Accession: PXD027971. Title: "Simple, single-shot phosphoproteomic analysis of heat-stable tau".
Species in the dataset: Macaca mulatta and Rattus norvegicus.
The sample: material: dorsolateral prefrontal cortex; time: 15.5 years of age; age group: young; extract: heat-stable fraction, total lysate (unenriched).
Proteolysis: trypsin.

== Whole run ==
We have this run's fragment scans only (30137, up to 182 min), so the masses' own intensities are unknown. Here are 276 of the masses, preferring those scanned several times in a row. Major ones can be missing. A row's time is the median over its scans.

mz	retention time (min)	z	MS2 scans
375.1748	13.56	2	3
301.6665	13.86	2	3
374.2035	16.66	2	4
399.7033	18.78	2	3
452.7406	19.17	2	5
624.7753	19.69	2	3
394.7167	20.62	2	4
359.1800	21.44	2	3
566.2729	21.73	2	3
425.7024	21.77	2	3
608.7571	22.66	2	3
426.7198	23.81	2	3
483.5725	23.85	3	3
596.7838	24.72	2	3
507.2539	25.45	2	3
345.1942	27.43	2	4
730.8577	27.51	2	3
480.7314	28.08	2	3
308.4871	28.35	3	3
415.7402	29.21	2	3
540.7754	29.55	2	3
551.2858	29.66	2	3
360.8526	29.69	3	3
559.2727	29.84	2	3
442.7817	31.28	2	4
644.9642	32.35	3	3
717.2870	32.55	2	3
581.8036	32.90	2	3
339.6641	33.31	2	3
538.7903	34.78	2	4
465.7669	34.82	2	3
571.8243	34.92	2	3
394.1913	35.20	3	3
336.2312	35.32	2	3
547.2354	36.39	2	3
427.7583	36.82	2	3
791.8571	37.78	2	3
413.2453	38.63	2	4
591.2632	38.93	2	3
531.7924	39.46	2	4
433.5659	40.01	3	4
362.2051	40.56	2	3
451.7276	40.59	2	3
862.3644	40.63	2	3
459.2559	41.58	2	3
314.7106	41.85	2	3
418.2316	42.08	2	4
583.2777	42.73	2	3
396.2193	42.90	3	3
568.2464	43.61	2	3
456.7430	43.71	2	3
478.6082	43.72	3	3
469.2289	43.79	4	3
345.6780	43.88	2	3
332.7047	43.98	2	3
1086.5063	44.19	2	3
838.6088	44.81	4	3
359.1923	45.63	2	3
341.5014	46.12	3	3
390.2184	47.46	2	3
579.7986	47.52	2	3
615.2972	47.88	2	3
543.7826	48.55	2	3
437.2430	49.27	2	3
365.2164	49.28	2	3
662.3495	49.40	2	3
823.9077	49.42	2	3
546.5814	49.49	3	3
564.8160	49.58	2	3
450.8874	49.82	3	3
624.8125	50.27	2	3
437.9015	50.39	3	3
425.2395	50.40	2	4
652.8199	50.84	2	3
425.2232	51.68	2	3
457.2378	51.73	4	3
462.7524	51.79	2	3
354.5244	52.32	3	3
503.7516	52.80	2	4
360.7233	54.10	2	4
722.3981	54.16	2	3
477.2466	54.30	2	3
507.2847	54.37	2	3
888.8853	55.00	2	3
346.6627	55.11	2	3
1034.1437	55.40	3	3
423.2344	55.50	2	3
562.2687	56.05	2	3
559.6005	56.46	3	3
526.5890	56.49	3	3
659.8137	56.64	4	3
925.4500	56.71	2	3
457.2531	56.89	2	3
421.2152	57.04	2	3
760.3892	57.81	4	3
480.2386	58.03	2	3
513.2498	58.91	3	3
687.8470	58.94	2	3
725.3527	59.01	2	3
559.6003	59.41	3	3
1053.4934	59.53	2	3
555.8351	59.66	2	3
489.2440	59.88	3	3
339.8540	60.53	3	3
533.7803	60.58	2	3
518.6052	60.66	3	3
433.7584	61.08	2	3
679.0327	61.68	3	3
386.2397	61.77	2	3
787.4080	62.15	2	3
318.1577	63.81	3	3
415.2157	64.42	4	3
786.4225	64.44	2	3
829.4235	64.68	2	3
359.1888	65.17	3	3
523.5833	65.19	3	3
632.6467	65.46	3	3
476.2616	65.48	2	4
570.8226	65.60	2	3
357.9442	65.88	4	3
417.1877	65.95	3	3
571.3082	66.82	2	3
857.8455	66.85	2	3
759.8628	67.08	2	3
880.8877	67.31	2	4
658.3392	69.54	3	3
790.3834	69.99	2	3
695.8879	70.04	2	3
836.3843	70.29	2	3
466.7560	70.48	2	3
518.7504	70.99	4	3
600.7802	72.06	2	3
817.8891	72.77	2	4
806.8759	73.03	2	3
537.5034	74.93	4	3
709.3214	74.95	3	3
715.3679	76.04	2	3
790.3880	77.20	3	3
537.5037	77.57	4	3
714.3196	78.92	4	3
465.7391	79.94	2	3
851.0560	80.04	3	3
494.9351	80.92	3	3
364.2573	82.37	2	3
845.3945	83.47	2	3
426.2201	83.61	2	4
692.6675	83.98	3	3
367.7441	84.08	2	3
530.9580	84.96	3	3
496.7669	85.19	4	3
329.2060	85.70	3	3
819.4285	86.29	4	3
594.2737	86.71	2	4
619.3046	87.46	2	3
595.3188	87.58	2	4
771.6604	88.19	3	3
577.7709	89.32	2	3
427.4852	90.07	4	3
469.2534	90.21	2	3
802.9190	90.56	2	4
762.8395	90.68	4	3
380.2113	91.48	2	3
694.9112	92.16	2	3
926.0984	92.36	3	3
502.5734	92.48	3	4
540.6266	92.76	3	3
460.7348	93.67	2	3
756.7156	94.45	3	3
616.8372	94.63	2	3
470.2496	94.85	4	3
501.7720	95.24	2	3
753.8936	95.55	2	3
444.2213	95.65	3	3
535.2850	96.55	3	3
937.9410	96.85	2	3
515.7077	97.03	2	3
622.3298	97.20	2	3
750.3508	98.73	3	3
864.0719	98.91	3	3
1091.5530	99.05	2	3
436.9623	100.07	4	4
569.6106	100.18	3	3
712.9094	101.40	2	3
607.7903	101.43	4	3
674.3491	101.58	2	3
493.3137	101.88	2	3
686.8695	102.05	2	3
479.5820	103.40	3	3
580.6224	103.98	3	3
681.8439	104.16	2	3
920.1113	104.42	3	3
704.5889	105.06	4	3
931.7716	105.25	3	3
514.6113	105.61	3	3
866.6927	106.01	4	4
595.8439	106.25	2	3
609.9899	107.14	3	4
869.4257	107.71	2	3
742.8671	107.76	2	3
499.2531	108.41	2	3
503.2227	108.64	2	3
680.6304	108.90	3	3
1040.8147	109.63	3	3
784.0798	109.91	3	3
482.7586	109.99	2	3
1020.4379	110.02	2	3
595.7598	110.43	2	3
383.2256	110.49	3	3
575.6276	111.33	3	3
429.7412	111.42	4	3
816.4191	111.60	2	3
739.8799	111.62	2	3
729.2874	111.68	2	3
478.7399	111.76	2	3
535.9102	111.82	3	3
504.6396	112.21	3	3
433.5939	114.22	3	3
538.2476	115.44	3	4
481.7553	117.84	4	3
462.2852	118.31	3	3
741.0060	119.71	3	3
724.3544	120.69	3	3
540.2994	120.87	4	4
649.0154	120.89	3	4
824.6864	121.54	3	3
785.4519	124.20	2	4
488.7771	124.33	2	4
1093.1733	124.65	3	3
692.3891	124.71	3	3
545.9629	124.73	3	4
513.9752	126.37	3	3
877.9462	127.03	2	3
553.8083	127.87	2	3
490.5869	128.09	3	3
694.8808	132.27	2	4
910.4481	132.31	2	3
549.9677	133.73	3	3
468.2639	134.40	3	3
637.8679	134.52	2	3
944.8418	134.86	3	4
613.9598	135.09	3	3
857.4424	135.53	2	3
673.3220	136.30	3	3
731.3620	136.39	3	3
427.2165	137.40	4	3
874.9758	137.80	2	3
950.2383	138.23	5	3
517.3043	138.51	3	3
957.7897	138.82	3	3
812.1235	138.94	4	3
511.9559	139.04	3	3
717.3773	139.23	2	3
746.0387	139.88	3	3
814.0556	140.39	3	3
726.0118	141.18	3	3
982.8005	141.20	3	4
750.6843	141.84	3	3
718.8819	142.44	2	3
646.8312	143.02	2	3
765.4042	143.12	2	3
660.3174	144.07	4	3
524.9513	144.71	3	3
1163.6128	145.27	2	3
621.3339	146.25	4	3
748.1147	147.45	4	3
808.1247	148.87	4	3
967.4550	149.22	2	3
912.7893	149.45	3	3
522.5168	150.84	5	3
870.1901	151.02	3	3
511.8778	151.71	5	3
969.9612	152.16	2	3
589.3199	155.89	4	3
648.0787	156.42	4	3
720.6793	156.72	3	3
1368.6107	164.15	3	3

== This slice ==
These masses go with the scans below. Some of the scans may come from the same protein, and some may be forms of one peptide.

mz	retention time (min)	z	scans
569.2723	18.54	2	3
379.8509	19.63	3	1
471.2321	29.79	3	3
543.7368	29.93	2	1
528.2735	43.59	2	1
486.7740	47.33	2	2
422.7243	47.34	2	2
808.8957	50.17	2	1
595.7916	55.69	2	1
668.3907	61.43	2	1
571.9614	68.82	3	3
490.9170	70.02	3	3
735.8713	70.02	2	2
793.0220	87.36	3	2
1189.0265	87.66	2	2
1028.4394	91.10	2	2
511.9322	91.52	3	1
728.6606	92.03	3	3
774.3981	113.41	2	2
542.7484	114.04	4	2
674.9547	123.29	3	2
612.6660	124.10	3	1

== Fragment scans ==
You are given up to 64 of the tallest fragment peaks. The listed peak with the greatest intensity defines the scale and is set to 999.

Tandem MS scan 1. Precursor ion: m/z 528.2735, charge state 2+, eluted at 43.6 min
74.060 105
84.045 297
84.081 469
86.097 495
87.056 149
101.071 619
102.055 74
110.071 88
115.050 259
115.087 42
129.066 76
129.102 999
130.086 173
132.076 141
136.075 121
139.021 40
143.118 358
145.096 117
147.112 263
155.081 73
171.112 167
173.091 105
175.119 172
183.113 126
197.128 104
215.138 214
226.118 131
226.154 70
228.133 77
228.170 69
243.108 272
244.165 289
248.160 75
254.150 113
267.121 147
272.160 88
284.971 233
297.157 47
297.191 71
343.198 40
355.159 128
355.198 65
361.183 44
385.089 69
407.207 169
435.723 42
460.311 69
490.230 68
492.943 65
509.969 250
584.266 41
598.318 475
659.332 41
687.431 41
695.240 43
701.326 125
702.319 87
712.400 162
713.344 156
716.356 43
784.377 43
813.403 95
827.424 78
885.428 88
Fragment matches: {"74.060": "imm T", "84.045": "imm E-H2O", "84.081": "imm K-NH3", "86.097": "imm L/I", "101.071": "imm Q", "102.055": "imm E", "129.102": "y1-H2O", "130.086": "y1-NH3", "143.118": "a2", "147.112": "y1", "171.112": "b2", "226.154": "y2-H2O", "244.165": "y2", "254.150": "b3-H2O", "272.160": "b3", "343.198": "b4", "355.159": "PQE internal", "355.198": "y3-H2O", "598.318": "y5", "713.344": "y6", "784.377": "y7", "885.428": "y8"}
Sequences that fit: {"GLTADPQEPK": 0.99}

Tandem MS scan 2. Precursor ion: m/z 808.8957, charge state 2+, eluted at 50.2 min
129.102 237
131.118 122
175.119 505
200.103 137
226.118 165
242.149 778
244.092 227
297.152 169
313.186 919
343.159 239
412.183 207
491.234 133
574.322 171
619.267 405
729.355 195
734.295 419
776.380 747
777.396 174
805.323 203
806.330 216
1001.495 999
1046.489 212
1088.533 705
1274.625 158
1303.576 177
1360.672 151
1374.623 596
Fragment matches: {"175.119": "y1", "226.118": "PQ internal", "244.092": "b2", "343.159": "b3", "412.183": "b4-H2O", "776.380": "y8", "1001.495": "y10", "1088.533": "y11", "1274.625": "y13"}
Sequences that fit: {"ENVSVSPQPGSSSVSR": 0.90}

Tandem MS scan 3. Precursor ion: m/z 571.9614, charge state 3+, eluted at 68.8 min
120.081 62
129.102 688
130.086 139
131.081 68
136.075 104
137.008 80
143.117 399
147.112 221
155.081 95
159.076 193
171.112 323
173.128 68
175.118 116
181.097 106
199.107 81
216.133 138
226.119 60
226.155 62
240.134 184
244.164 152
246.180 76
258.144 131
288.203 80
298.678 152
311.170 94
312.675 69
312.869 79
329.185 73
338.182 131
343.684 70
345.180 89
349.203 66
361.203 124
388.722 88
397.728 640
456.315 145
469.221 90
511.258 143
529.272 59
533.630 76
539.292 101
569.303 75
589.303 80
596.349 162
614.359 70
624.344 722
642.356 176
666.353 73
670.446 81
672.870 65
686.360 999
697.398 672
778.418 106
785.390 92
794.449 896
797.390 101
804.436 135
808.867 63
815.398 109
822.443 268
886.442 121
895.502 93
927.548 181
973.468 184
Fragment matches: {"129.102": "y1-H2O", "130.086": "y1-NH3", "147.112": "y1", "226.155": "y2-H2O", "244.164": "y2", "312.675": "b6-H2O(2+)", "349.203": "y6(2+)", "361.203": "b7-H2O(2+)", "388.722": "y7-H2O(2+)", "397.728": "y7(2+)", "511.258": "b5-H2O", "529.272": "b5", "614.359": "a6", "624.344": "b6-H2O", "642.356": "b6", "697.398": "y6", "794.449": "y7", "822.443": "b8-H3PO4"}
Sequences that fit: {"SRTPSLPT[+79.9663]PPAREPK": 0.45, "SRTPS[+79.9663]LPTPPAREPK": 0.30, "S[+79.9663]RTPSLPTPPAREPK": 0.10}
The site of the modification is ambiguous.

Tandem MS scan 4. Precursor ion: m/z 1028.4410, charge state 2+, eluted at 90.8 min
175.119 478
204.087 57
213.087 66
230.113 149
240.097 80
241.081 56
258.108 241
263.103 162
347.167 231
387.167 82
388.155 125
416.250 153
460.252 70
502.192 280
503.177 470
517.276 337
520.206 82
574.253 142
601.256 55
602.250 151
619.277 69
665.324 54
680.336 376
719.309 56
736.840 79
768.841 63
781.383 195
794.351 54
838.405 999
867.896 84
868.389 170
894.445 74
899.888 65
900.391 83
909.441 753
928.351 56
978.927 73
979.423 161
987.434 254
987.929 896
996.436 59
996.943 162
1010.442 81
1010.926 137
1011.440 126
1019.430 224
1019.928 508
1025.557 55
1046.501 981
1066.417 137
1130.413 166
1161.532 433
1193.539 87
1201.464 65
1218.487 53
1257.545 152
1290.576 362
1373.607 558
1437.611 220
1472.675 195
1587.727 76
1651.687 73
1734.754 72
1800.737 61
Fragment matches: {"175.119": "y1", "230.113": "a2", "240.097": "b2-H2O", "241.081": "b2-NH3", "258.108": "b2", "263.103": "FD internal", "347.167": "y3", "387.167": "b3-H2O", "388.155": "b3-NH3", "460.252": "y4", "502.192": "b4-H2O", "503.177": "b4-NH3", "517.276": "y5", "520.206": "b4", "601.256": "b5-H2O", "602.250": "b5-NH3", "619.277": "b5", "680.336": "y6", "719.309": "y13(2+)", "736.840": "y14-CH4SO(2+)", "768.841": "y14(2+)", "781.383": "y7", "838.405": "y8", "867.896": "y16-CH4SO(2+)", "899.888": "y16(2+)", "900.391": "y16(2+) M+1", "909.441": "y9", "996.436": "prec-CH4SO(2+)", "1019.430": "prec-H2O(2+)", "1019.928": "prec-NH3(2+)", "1046.501": "y10", "1130.413": "b9-NH3", "1161.532": "y11", "1218.487": "b10", "1290.576": "y12", "1373.607": "y13-CH4SO", "1437.611": "y13", "1472.675": "y14-CH4SO", "1651.687": "y15"}
Sequences that fit: {"QEFDVM[+15.9949]EDHAGTYGLGDR": 0.99}

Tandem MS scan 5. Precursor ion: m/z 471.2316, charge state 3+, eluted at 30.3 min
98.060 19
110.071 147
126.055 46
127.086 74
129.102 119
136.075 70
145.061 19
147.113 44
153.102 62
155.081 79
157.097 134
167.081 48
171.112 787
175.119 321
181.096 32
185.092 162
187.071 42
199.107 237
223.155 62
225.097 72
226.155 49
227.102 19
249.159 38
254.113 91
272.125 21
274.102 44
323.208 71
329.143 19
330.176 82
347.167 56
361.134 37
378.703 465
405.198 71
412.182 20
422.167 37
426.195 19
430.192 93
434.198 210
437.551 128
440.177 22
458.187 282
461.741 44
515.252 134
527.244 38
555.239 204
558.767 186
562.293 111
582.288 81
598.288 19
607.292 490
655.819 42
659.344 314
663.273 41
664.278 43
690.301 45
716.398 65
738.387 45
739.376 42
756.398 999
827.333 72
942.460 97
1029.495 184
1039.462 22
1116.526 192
Fragment matches: {"145.061": "SG internal", "157.097": "PS-CO internal", "167.081": "PS-H2O internal", "171.112": "a2", "175.119": "y1", "181.096": "b2-H2O", "185.092": "PS internal", "187.071": "GE internal", "199.107": "b2", "226.155": "PK internal", "227.102": "EP internal", "254.113": "PSS-H2O internal", "272.125": "PSS internal", "274.102": "SGE internal", "323.208": "PPK internal", "329.143": "PSSG internal", "330.176": "y6(2+)", "347.167": "y3", "361.134": "SSGE internal", "378.703": "y7(2+)", "405.198": "y12(3+)", "426.195": "PPSSG internal", "434.198": "y4", "437.551": "y13(3+)", "458.187": "PSSGE internal", "515.252": "y10(2+)", "527.244": "b6", "555.239": "PPSSGE internal", "558.767": "y11(2+)", "562.293": "y5", "582.288": "PPKSGD internal", "598.288": "y12-H2O(2+)", "607.292": "y12(2+)", "655.819": "y13(2+)", "659.344": "y6", "738.387": "y7-H2O", "739.376": "y7-NH3", "756.398": "y7", "942.460": "y9", "1029.495": "y10", "1116.526": "y11"}
Sequences that fit: {"TPPSSGEPPKSGDR": 0.99}

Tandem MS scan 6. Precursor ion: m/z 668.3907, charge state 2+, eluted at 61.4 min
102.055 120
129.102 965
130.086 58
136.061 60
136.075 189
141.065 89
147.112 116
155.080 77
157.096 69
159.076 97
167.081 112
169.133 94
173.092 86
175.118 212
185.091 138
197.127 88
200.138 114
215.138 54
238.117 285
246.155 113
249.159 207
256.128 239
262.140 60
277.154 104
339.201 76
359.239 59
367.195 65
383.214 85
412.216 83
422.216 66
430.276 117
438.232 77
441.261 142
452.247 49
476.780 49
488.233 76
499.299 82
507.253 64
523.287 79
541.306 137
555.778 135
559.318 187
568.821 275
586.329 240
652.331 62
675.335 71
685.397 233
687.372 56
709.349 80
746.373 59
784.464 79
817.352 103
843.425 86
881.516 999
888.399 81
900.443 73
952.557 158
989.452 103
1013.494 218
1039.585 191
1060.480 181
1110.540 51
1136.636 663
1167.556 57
Fragment matches: {"175.118": "y1", "200.138": "b2", "238.117": "PSA-H2O internal", "256.128": "PSA internal", "367.195": "b4-NH3", "438.232": "b5-NH3", "441.261": "y9(2+)", "452.247": "PSAPV internal", "476.780": "y10(2+)", "499.299": "y5", "523.287": "b12-NH3(2+)", "568.821": "y12(2+)", "586.329": "y6", "685.397": "y7", "784.464": "y8", "881.516": "y9", "952.557": "y10", "1039.585": "y11", "1136.636": "y12"}
Sequences that fit: {"AKPSAPVVSGPAVR": 0.98}

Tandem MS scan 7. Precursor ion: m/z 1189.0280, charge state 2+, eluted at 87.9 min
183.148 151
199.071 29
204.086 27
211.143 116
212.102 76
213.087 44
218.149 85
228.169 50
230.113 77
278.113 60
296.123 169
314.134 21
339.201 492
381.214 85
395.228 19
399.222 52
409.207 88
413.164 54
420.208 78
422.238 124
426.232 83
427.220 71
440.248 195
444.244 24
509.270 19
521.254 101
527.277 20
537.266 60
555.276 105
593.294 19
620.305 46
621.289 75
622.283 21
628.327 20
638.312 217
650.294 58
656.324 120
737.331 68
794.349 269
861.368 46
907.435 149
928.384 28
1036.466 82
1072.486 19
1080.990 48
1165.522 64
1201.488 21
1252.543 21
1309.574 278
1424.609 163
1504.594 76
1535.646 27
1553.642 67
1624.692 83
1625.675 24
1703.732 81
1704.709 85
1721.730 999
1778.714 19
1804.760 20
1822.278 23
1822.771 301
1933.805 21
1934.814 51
Fragment matches: {"183.148": "PL-CO internal", "199.071": "b2-H2O", "211.143": "PL internal", "212.102": "QT-H2O internal", "218.149": "y2", "230.113": "QT internal", "296.123": "b3-H2O", "314.134": "b3", "339.201": "PLQ internal", "399.222": "a4", "409.207": "b4-H2O", "413.164": "PAED internal", "420.208": "y4", "426.232": "SPLQ internal", "427.220": "b4", "440.248": "PLQT internal", "521.254": "y5", "537.266": "b5-H2O", "555.276": "b5", "628.327": "a6", "638.312": "b6-H2O", "650.294": "y6", "656.324": "b6", "737.331": "y7", "794.349": "y8", "861.368": "y17(2+)", "907.435": "y9", "1036.466": "y10", "1072.486": "y21-NH3(2+)", "1080.990": "y21(2+)", "1165.522": "y11", "1252.543": "y12", "1309.574": "y13", "1424.609": "y14", "1535.646": "y15-H2O", "1553.642": "y15", "1624.692": "y16", "1703.732": "y17-H2O", "1704.709": "y17-NH3", "1721.730": "y17", "1804.760": "y18-H2O", "1822.771": "y18", "1933.805": "y19-NH3"}
Sequences that fit: {"ESPLQTPAEDGSEELGSETSDAK": 0.99}

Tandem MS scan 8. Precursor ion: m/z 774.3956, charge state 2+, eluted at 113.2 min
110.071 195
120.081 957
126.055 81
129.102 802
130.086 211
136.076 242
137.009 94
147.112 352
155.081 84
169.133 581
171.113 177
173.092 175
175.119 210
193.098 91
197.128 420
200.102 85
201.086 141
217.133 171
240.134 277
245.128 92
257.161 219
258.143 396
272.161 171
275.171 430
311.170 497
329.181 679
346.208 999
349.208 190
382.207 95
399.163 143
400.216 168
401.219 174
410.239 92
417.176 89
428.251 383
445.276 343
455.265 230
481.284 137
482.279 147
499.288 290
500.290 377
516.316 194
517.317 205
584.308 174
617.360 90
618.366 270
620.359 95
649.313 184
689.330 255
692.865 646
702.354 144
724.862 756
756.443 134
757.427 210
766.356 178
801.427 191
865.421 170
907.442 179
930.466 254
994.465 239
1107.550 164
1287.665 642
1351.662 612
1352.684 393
Fragment matches: {"120.081": "imm F", "169.133": "a2", "175.119": "y1", "197.128": "b2", "311.170": "VTQ-H2O internal", "329.181": "VTQ internal", "455.265": "PPFL internal", "584.308": "PPFLE internal", "692.865": "y12-CH4SO(2+)", "702.354": "y6-CH4SO", "724.862": "y12(2+)", "766.356": "y6", "801.427": "y7-CH4SO", "865.421": "y7", "930.466": "y8-CH4SO", "994.465": "y8", "1107.550": "y9", "1287.665": "y11-CH4SO", "1351.662": "y11"}
Sequences that fit: {"VPPFLEVTQQSM[+15.9949]R": 0.99}

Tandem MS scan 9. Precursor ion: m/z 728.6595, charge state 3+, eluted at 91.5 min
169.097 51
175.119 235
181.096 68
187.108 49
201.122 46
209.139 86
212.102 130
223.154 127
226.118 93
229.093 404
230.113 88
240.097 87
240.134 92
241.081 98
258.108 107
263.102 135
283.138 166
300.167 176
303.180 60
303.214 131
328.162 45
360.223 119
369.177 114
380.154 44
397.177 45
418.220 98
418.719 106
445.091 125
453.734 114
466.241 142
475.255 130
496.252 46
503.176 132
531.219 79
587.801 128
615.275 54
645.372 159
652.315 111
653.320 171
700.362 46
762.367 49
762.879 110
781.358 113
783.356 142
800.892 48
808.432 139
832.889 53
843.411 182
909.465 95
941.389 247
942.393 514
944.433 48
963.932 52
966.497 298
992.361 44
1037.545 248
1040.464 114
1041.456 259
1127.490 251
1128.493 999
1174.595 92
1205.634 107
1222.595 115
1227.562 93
Compared with scan 4, the neutral mass is about 128.09 Da heavier. Shared peaks include scan 4's b2. Shifted by that mass: that scan's y1 to 303.214 (y2 here), y3 to 475.255 (y4 here), y5 to 645.372 (y6 here), y6 to 808.432 (y7 here), y7 to 909.465 (y8 here).
Fragment matches: {"230.113": "a2", "240.097": "b2-H2O", "241.081": "b2-NH3", "258.108": "b2", "303.214": "y2", "475.255": "y4", "503.176": "b4-NH3", "587.801": "y11(2+)", "645.372": "y6", "783.356": "y14(2+)", "800.892": "y15-CH4SO(2+)", "808.432": "y7", "832.889": "y15(2+)", "909.465": "y8", "941.389": "b17(2+)", "963.932": "y17(2+)", "966.497": "y9", "992.361": "b8-H2O", "1037.545": "y10", "1174.595": "y11"}
Sequences that fit: {"QEFDVM[+15.9949]EDHAGTYGLGDRK": 0.99}

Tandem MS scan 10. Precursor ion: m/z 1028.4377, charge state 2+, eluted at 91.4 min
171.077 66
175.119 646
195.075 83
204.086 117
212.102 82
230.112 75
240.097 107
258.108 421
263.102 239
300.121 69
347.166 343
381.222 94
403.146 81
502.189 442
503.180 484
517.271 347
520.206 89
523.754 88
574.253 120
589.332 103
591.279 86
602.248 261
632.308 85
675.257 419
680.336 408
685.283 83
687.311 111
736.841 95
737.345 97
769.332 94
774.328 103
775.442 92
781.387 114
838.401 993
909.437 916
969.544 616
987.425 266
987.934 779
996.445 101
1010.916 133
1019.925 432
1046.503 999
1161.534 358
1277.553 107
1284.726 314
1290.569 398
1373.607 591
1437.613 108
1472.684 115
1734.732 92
The same precursor as scan 4. Shared peaks include scan 4's y6, y7, y8, y9, y10, y11, y12 and y13.
Fragment matches: {"175.119": "y1", "230.112": "a2", "240.097": "b2-H2O", "258.108": "b2", "263.102": "FD internal", "347.166": "y3", "502.189": "b4-H2O", "503.180": "b4-NH3", "517.271": "y5", "520.206": "b4", "523.754": "y10(2+)", "602.248": "b5-NH3", "680.336": "y6", "781.387": "y7", "838.401": "y8", "909.437": "y9", "996.445": "prec-CH4SO(2+)", "1019.925": "prec-NH3(2+)", "1046.503": "y10", "1161.534": "y11", "1290.569": "y12", "1373.607": "y13-CH4SO", "1437.613": "y13", "1472.684": "y14-CH4SO"}
Sequences that fit: {"QEFDVM[+15.9949]EDHAGTYGLGDR": 0.99}

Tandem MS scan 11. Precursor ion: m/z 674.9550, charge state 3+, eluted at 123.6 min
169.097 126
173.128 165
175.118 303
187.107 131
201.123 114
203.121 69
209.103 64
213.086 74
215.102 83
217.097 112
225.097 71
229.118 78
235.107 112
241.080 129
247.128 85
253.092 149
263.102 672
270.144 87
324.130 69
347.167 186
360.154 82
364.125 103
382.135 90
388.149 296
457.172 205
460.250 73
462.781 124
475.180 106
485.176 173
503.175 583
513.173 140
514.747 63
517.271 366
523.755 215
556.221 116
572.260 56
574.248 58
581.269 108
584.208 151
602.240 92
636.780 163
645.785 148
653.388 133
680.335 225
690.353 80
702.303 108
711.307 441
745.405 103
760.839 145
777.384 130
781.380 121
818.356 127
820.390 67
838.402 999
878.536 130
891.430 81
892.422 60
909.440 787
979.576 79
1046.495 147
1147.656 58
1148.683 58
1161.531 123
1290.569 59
Relative to scan 10, this peptide measures about 33.02 Da lighter. Shared peaks include that scan's y6, y7, y8, y9, y10, y10(2+), y11 and y12.
Fragment matches: {"175.118": "y1", "187.107": "DV-CO internal", "209.103": "HA internal", "213.086": "a2", "215.102": "DV internal", "225.097": "DH-CO internal", "235.107": "FD-CO internal", "241.080": "b2", "253.092": "DH internal", "263.102": "FD internal", "324.130": "DHA internal", "347.167": "y3", "360.154": "a3", "364.125": "EDH-H2O internal", "382.135": "EDH internal", "388.149": "b3", "460.250": "y4", "475.180": "a4", "503.175": "b4", "513.173": "MEDH internal", "514.747": "y10-H2O(2+)", "517.271": "y5", "523.755": "y10(2+)", "572.260": "y11-H2O(2+)", "574.248": "a5", "581.269": "y11(2+)", "602.240": "b5", "636.780": "y12-H2O(2+)", "645.785": "y12(2+)", "680.335": "y6", "702.303": "y13-H2O(2+)", "711.307": "y13(2+)", "760.839": "y14(2+)", "781.380": "y7", "818.356": "y15(2+)", "820.390": "y8-H2O", "838.402": "y8", "891.430": "y9-H2O", "892.422": "y9-NH3", "909.440": "y9", "1046.495": "y10", "1161.531": "y11", "1290.569": "y12"}
Sequences that fit: {"[-17.0265]-QEFDVMEDHAGTYGLGDR": 0.99}

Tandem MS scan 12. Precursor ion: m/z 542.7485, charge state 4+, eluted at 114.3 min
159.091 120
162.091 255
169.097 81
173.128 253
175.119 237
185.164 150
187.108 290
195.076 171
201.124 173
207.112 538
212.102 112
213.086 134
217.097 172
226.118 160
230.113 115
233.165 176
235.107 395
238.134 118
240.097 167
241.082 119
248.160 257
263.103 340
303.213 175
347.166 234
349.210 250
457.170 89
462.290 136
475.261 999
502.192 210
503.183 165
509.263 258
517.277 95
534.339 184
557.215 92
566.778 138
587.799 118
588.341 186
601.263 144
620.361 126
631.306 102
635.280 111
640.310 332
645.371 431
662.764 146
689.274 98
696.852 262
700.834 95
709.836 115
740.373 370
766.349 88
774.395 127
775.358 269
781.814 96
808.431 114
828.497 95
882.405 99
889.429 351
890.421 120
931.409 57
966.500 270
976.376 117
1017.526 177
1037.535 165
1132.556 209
Compared with scan 9, the neutral mass is about 15.99 Da lighter. The peaks in common include scan 9's y2, y4, y6, y7, y9, y10 and y11(2+). Moved by the same mass, divided by the ion's charge: that scan's y14(2+) to 775.358.
Fragment matches: {"159.091": "y4(3+)", "230.113": "a2", "238.134": "y4(2+)", "240.097": "b2-H2O", "241.082": "b2-NH3", "303.213": "y2", "475.261": "y4", "502.192": "b4-H2O", "503.183": "b4-NH3", "557.215": "b9-H2O(2+)", "587.799": "y11(2+)", "588.341": "y5", "601.263": "b5-H2O", "645.371": "y6", "700.834": "y13-H2O(2+)", "709.836": "y13(2+)", "766.349": "y14-H2O(2+)", "775.358": "y14(2+)", "781.814": "b14-H2O(2+)", "808.431": "y7", "882.405": "y16(2+)", "966.500": "y9", "976.376": "b8-H2O", "1037.535": "y10"}
Sequences that fit: {"QEFDVMEDHAGTYGLGDRK": 0.99}

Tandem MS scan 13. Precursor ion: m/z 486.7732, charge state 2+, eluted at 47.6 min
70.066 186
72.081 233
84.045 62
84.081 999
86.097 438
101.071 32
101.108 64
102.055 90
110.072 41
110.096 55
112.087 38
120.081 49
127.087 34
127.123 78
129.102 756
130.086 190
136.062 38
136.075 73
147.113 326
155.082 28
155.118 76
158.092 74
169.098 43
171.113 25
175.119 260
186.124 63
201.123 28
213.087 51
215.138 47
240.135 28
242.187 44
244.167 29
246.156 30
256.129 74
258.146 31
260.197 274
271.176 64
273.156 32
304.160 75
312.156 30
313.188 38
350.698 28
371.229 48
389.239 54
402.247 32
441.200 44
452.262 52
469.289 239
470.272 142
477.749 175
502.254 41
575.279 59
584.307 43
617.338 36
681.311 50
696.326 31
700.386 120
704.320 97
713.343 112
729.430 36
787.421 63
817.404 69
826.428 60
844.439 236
Fragment matches: {"70.066": "imm P", "72.081": "imm V", "84.045": "imm E-H2O", "84.081": "imm K-NH3", "86.097": "imm L/I", "101.108": "a1", "102.055": "imm E", "129.102": "y1-H2O", "130.086": "y1-NH3", "147.113": "y1", "169.098": "b2-NH3", "186.124": "b2", "242.187": "y2-H2O", "256.129": "b3-NH3", "260.197": "y2", "273.156": "b3", "312.156": "PDV internal", "350.698": "y6(2+)", "371.229": "y3-H2O", "389.239": "y3", "441.200": "PDVE internal", "584.307": "b6", "696.326": "b7-NH3", "700.386": "y6", "713.343": "b7", "787.421": "y7", "826.428": "b8", "844.439": "y8"}
Sequences that fit: {"KGSPDVELK": 0.99}

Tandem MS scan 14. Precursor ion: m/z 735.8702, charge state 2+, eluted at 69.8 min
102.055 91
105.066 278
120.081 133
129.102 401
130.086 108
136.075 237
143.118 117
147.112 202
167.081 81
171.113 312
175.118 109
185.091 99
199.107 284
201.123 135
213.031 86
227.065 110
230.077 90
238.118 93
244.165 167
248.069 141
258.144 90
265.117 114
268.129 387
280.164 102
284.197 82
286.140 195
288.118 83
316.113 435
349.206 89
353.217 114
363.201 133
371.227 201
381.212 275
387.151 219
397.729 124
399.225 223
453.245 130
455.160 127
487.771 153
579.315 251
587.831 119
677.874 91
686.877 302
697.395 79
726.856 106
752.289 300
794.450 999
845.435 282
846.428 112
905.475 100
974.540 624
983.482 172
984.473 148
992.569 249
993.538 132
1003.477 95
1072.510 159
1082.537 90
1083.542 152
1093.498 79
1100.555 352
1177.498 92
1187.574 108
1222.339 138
Fragment matches: {"102.055": "imm E", "129.102": "y1-H2O", "130.086": "y1-NH3", "147.112": "y1", "167.081": "PS-H2O internal", "171.113": "a2", "185.091": "PS internal", "199.107": "b2", "201.123": "SL internal", "244.165": "y2", "258.144": "a3", "268.129": "b3-H2O", "286.140": "b3", "349.206": "y6(2+)", "371.227": "a4", "381.212": "b4-H2O", "397.729": "y7(2+)", "399.225": "b4", "487.771": "y9-H3PO4(2+)", "579.315": "b6-H3PO4", "587.831": "y11-H3PO4(2+)", "686.877": "prec-H3PO4(2+)", "697.395": "y6", "726.856": "prec-H2O(2+)", "794.450": "y7", "974.540": "y9-H3PO4", "1072.510": "y9"}
Sequences that fit: {"TPSLPT[+79.9663]PPAREPK": 0.99}

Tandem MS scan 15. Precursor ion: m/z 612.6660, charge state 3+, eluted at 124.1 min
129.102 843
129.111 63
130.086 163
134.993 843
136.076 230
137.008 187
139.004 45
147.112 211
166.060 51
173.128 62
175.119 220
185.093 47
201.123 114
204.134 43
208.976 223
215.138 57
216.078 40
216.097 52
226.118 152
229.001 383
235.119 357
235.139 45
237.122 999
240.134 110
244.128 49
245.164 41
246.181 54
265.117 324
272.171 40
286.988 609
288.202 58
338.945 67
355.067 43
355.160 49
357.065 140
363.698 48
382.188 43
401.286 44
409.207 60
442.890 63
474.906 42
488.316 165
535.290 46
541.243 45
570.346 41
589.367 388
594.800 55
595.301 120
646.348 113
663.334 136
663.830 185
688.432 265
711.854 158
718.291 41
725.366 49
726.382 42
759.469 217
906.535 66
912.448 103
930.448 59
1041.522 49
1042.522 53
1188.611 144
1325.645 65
Fragment matches: {"129.111": "imm R", "175.119": "y1", "240.134": "b2-H2O", "288.202": "y2", "401.286": "y3", "488.316": "y4", "589.367": "y5", "688.432": "y6", "759.469": "y7", "906.535": "y8", "930.448": "b9"}
Sequences that fit: {"KEPSQGTTTFAVTSILR": 0.99}

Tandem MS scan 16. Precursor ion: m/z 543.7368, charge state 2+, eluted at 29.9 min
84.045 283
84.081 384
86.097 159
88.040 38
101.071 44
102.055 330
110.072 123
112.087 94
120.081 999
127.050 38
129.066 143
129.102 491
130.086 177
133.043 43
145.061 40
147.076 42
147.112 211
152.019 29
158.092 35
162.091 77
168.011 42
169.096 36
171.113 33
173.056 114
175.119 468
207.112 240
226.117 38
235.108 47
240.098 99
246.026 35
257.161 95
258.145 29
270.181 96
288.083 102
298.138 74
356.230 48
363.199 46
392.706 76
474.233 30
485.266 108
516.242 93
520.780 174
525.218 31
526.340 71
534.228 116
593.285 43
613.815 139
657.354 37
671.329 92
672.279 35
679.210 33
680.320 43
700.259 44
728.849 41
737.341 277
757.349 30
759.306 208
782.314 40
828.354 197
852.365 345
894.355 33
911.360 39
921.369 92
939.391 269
Fragment matches: {"84.045": "imm E-H2O", "88.040": "imm D", "102.055": "imm E", "112.087": "imm R-NH3", "120.081": "imm F", "158.092": "y1-NH3", "175.119": "y1", "207.112": "a2", "235.108": "b2", "363.199": "y3", "474.233": "y4-H2O", "593.285": "y5", "680.320": "y6", "737.341": "y7", "852.365": "y8", "894.355": "b9-H2O", "939.391": "y9"}
Sequences that fit: {"FSDGSTETSR": 0.99}

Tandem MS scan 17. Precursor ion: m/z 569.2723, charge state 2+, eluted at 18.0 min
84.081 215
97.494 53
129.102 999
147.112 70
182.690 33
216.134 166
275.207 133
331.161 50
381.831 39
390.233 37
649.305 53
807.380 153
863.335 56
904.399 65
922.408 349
Fragment matches: {"84.081": "imm K-NH3", "129.102": "y1-H2O", "147.112": "y1", "216.134": "b2", "275.207": "y2", "331.161": "b3", "390.233": "y3", "807.380": "y8", "863.335": "b9", "904.399": "y9-H2O", "922.408": "y9"}
Sequences that fit: {"SKDGTGSDDKK": 0.99}

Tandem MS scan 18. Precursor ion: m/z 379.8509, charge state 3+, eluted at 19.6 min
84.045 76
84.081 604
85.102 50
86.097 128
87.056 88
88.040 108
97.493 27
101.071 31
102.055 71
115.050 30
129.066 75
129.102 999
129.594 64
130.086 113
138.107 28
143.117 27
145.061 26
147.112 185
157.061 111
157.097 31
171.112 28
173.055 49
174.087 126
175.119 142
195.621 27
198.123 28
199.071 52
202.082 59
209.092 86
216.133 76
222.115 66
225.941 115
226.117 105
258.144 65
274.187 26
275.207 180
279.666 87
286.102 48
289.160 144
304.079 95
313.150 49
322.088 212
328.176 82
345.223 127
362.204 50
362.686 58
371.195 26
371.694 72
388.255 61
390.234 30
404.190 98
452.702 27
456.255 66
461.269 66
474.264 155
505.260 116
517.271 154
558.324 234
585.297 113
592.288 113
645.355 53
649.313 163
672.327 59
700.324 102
The same neutral mass as scan 17, in a different charge state, but 2 min later. Recurring here: that scan's b2, y1, y2 and y3.
Fragment matches: {"84.081": "imm K-NH3", "88.040": "imm D", "129.102": "y1-H2O", "129.594": "y2-NH3(2+)", "130.086": "y1-NH3", "138.107": "y2(2+)", "147.112": "y1", "195.621": "y3(2+)", "198.123": "b2-H2O", "216.133": "b2", "275.207": "y2", "313.150": "b3-H2O", "390.234": "y3", "404.190": "y8(2+)", "452.702": "y9-H2O(2+)", "505.260": "y4", "592.288": "y5", "649.313": "y6"}
Sequences that fit: {"SKDGTGSDDKK": 0.99}

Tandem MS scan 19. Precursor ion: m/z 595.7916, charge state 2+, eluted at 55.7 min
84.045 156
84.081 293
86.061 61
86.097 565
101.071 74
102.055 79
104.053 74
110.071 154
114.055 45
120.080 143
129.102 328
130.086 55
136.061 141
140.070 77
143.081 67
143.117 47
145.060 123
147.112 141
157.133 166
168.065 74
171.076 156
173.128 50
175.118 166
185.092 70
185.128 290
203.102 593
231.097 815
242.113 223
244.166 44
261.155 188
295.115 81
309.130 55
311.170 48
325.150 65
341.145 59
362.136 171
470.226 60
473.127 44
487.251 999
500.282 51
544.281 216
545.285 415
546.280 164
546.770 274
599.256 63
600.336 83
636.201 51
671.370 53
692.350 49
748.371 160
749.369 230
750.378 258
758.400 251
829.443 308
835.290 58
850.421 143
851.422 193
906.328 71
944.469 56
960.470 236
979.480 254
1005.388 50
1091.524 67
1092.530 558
Fragment matches: {"84.045": "imm E-H2O", "84.081": "imm K-NH3", "86.097": "imm L/I", "102.055": "imm E", "104.053": "imm M", "129.102": "y1-H2O", "130.086": "y1-NH3", "147.112": "y1", "157.133": "AL-CO internal", "185.128": "AL internal", "203.102": "a2", "231.097": "b2", "261.155": "y2", "341.145": "PEN internal", "362.136": "b3", "470.226": "y4-NH3", "487.251": "y4", "600.336": "y5", "671.370": "y6", "758.400": "y7", "829.443": "y8", "960.470": "y9"}
Sequences that fit: {"TEMASALPENK": 0.99}

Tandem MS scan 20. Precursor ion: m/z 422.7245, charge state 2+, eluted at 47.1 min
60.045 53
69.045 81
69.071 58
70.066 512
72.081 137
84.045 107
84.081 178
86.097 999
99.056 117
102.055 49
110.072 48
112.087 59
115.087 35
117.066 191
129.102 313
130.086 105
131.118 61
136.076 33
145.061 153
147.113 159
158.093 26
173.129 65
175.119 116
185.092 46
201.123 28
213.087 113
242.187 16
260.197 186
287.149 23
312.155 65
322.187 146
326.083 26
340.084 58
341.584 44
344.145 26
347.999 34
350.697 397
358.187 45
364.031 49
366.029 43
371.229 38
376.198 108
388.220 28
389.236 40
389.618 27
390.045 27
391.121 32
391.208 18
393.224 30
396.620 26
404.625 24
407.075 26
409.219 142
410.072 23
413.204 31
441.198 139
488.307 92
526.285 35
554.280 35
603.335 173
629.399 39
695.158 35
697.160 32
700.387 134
Relative to scan 13, this peptide measures about 128.10 Da lighter. Recurring here: that scan's y1, y2, y3, y6 and y6(2+). Shifted by that mass: scan 13's b3 to 145.061 (b2 here).
Fragment matches: {"60.045": "imm S", "70.066": "imm P", "72.081": "imm V", "84.045": "imm E-H2O", "84.081": "imm K-NH3", "86.097": "imm L/I", "102.055": "imm E", "117.066": "a2", "129.102": "y1-H2O", "130.086": "y1-NH3", "145.061": "b2", "147.113": "y1", "185.092": "SP internal", "213.087": "PD internal", "242.187": "y2-H2O", "260.197": "y2", "312.155": "PDV internal", "344.145": "DVE internal", "350.697": "y6(2+)", "371.229": "y3-H2O", "389.236": "y3", "441.198": "PDVE internal", "488.307": "y4", "554.280": "PDVEL internal", "603.335": "y5", "700.387": "y6"}
Sequences that fit: {"GSPDVELK": 0.99}

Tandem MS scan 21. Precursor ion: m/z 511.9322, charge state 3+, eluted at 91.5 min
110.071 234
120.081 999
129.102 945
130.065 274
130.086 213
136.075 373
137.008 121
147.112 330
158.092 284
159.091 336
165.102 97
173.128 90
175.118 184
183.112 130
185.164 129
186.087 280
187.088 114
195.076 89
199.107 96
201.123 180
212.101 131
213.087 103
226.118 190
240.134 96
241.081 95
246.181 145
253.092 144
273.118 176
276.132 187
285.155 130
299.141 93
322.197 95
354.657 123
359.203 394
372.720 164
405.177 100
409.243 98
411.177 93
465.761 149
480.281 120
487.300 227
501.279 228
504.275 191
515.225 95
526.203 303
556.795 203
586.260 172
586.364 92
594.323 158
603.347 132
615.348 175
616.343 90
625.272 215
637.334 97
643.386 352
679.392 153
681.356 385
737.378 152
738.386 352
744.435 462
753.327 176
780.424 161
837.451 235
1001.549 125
Fragment matches: {"120.081": "imm F", "158.092": "y1-NH3", "159.091": "imm W", "175.118": "y1", "241.081": "b2-NH3", "322.197": "y6(2+)", "359.203": "y3", "372.720": "y7(2+)", "405.177": "b3", "465.761": "y8(2+)", "487.300": "y4", "501.279": "y9(2+)", "515.225": "b4-H2O", "556.795": "y10-NH3(2+)", "586.260": "b5-H2O", "586.364": "y5", "643.386": "y6", "744.435": "y7", "1001.549": "y9"}
Sequences that fit: {"QEFQAWTGVKPSR": 0.99}

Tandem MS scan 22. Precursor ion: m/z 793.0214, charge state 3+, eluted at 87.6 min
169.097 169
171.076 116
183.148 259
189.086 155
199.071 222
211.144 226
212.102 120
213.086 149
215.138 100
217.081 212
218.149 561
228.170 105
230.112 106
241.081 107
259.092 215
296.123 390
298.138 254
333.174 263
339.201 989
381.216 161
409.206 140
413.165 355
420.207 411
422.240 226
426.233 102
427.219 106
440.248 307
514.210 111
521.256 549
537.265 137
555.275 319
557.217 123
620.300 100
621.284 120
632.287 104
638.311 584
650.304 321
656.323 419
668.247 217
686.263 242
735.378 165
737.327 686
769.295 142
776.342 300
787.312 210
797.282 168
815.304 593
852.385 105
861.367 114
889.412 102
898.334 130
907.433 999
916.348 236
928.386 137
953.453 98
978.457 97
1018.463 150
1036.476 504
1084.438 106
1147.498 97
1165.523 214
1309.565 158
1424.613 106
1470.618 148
The same neutral mass as scan 7, in a different charge state and at about the same time. Shared peaks include scan 7's y5, y6, y7, y9, y10, y11, y13 and y17(2+).
Fragment matches: {"169.097": "PA internal", "183.148": "PL-CO internal", "189.086": "a2", "199.071": "b2-H2O", "211.144": "PL internal", "212.102": "QT-H2O internal", "217.081": "b2", "218.149": "y2", "230.112": "QT internal", "241.081": "EE-H2O internal", "259.092": "EE internal", "296.123": "b3-H2O", "298.138": "PAE internal", "333.174": "y3", "339.201": "PLQ internal", "409.206": "b4-H2O", "413.165": "PAED internal", "420.207": "y4", "426.233": "SPLQ internal", "427.219": "b4", "440.248": "PLQT internal", "521.256": "y5", "537.265": "b5-H2O", "555.275": "b5", "557.217": "PAEDGS internal", "632.287": "y6-H2O", "638.311": "b6-H2O", "650.304": "y6", "656.323": "b6", "737.327": "y7", "776.342": "y8-H2O", "861.367": "y17(2+)", "907.433": "y9", "953.453": "b9", "1018.463": "y10-H2O", "1036.476": "y10", "1147.498": "y11-H2O", "1165.523": "y11", "1309.565": "y13", "1470.618": "b14"}
Sequences that fit: {"ESPLQTPAEDGSEELGSETSDAK": 0.99}

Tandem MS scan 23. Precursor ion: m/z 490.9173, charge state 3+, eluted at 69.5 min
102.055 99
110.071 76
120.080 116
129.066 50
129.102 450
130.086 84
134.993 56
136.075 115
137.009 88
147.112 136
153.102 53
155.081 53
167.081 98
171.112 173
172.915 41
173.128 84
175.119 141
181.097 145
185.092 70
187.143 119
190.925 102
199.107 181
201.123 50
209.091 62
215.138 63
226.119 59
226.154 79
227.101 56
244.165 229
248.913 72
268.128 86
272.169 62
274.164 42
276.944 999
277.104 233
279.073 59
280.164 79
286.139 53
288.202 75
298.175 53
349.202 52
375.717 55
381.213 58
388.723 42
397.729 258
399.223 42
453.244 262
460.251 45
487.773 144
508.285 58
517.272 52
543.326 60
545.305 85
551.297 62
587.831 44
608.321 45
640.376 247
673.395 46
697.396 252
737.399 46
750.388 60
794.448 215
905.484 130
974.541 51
The same neutral mass as scan 14, at another charge and at about the same time. The peaks in common include scan 14's b3, b4, y1, y2, y6, y6(2+), y7 and y7(2+).
Fragment matches: {"102.055": "imm E", "129.102": "y1-H2O", "130.086": "y1-NH3", "147.112": "y1", "171.112": "a2", "181.097": "b2-H2O", "199.107": "b2", "226.154": "y2-H2O", "244.165": "y2", "268.128": "b3-H2O", "280.164": "PSL-H2O internal", "286.139": "b3", "298.175": "PSL internal", "349.202": "y6(2+)", "381.213": "b4-H2O", "388.723": "y7-H2O(2+)", "397.729": "y7(2+)", "399.223": "b4", "487.773": "y9-H3PO4(2+)", "587.831": "y11-H3PO4(2+)", "697.396": "y6", "794.448": "y7", "974.541": "y9-H3PO4"}
Sequences that fit: {"TPSLPT[+79.9663]PPAREPK": 0.99}

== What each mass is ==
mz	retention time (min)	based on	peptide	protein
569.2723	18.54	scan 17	SKDGTGSDDKK	MAPT
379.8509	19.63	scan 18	SKDGTGSDDKK	MAPT
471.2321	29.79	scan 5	TPPSSGEPPKSGDR	a variant or close relative of MAPT
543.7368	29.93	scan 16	FSDGSTETSR	CRACD
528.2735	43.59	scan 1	GLTADPQEPK	CRACD
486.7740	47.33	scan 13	KGSPDVELK	Ig-like domain-containing protein (G7N2S2)
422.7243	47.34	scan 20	GSPDVELK	Ig-like domain-containing protein (G7N2S2)
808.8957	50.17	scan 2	ENVSVSPQPGSSSVSR	CRACD
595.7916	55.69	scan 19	TEMASALPENK	Ig-like domain-containing protein (G7N2S2)
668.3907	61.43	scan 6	AKPSAPVVSGPAVR	Ig-like domain-containing protein (G7N2S2)
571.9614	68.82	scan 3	SRTPSLPT[+79.9663]PPAREPK (site uncertain)	MAPT
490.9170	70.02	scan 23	TPSLPT[+79.9663]PPAREPK	MAPT
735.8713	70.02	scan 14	TPSLPT[+79.9663]PPAREPK	MAPT
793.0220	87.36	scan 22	ESPLQTPAEDGSEELGSETSDAK	MAPT
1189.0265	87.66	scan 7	ESPLQTPAEDGSEELGSETSDAK	MAPT
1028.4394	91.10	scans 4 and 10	QEFDVM[+15.9949]EDHAGTYGLGDR	MAPT
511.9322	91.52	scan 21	QEFQAWTGVKPSR	MAP6D1
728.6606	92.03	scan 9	QEFDVM[+15.9949]EDHAGTYGLGDRK	MAPT
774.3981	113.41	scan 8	VPPFLEVTQQSM[+15.9949]R	Ig-like domain-containing protein (G7N2S2)
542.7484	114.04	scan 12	QEFDVMEDHAGTYGLGDRK	MAPT
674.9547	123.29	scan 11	[-17.0265]-QEFDVMEDHAGTYGLGDR	MAPT
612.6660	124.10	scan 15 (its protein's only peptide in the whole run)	KEPSQGTTTFAVTSILR	Ig-like domain-containing protein (H9H2V9) (rests on one peptide)

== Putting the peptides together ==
- Scans 1, 2 and 16: 3 peptides of Capping protein inhibiting regulator of actin dynamics (CRACD, A0A1D5R6L4). These scans cover residues 572-581, 735-744 and 1132-1147 of its 1240 residues.
- Scans 3, 4, 5, 7, 9, 10, 11, 12, 14, 17, 18, 22 and 23: 7 peptides of Microtubule-associated protein tau (MAPT, P57786) or of its close relatives.
- Scans 6, 8, 13, 19 and 20: 5 peptides of Ig-like domain-containing protein (EGK_02589, G7N2S2). These scans cover residues 122-130, 141-154, 247-259 and 291-301 of its 503 residues.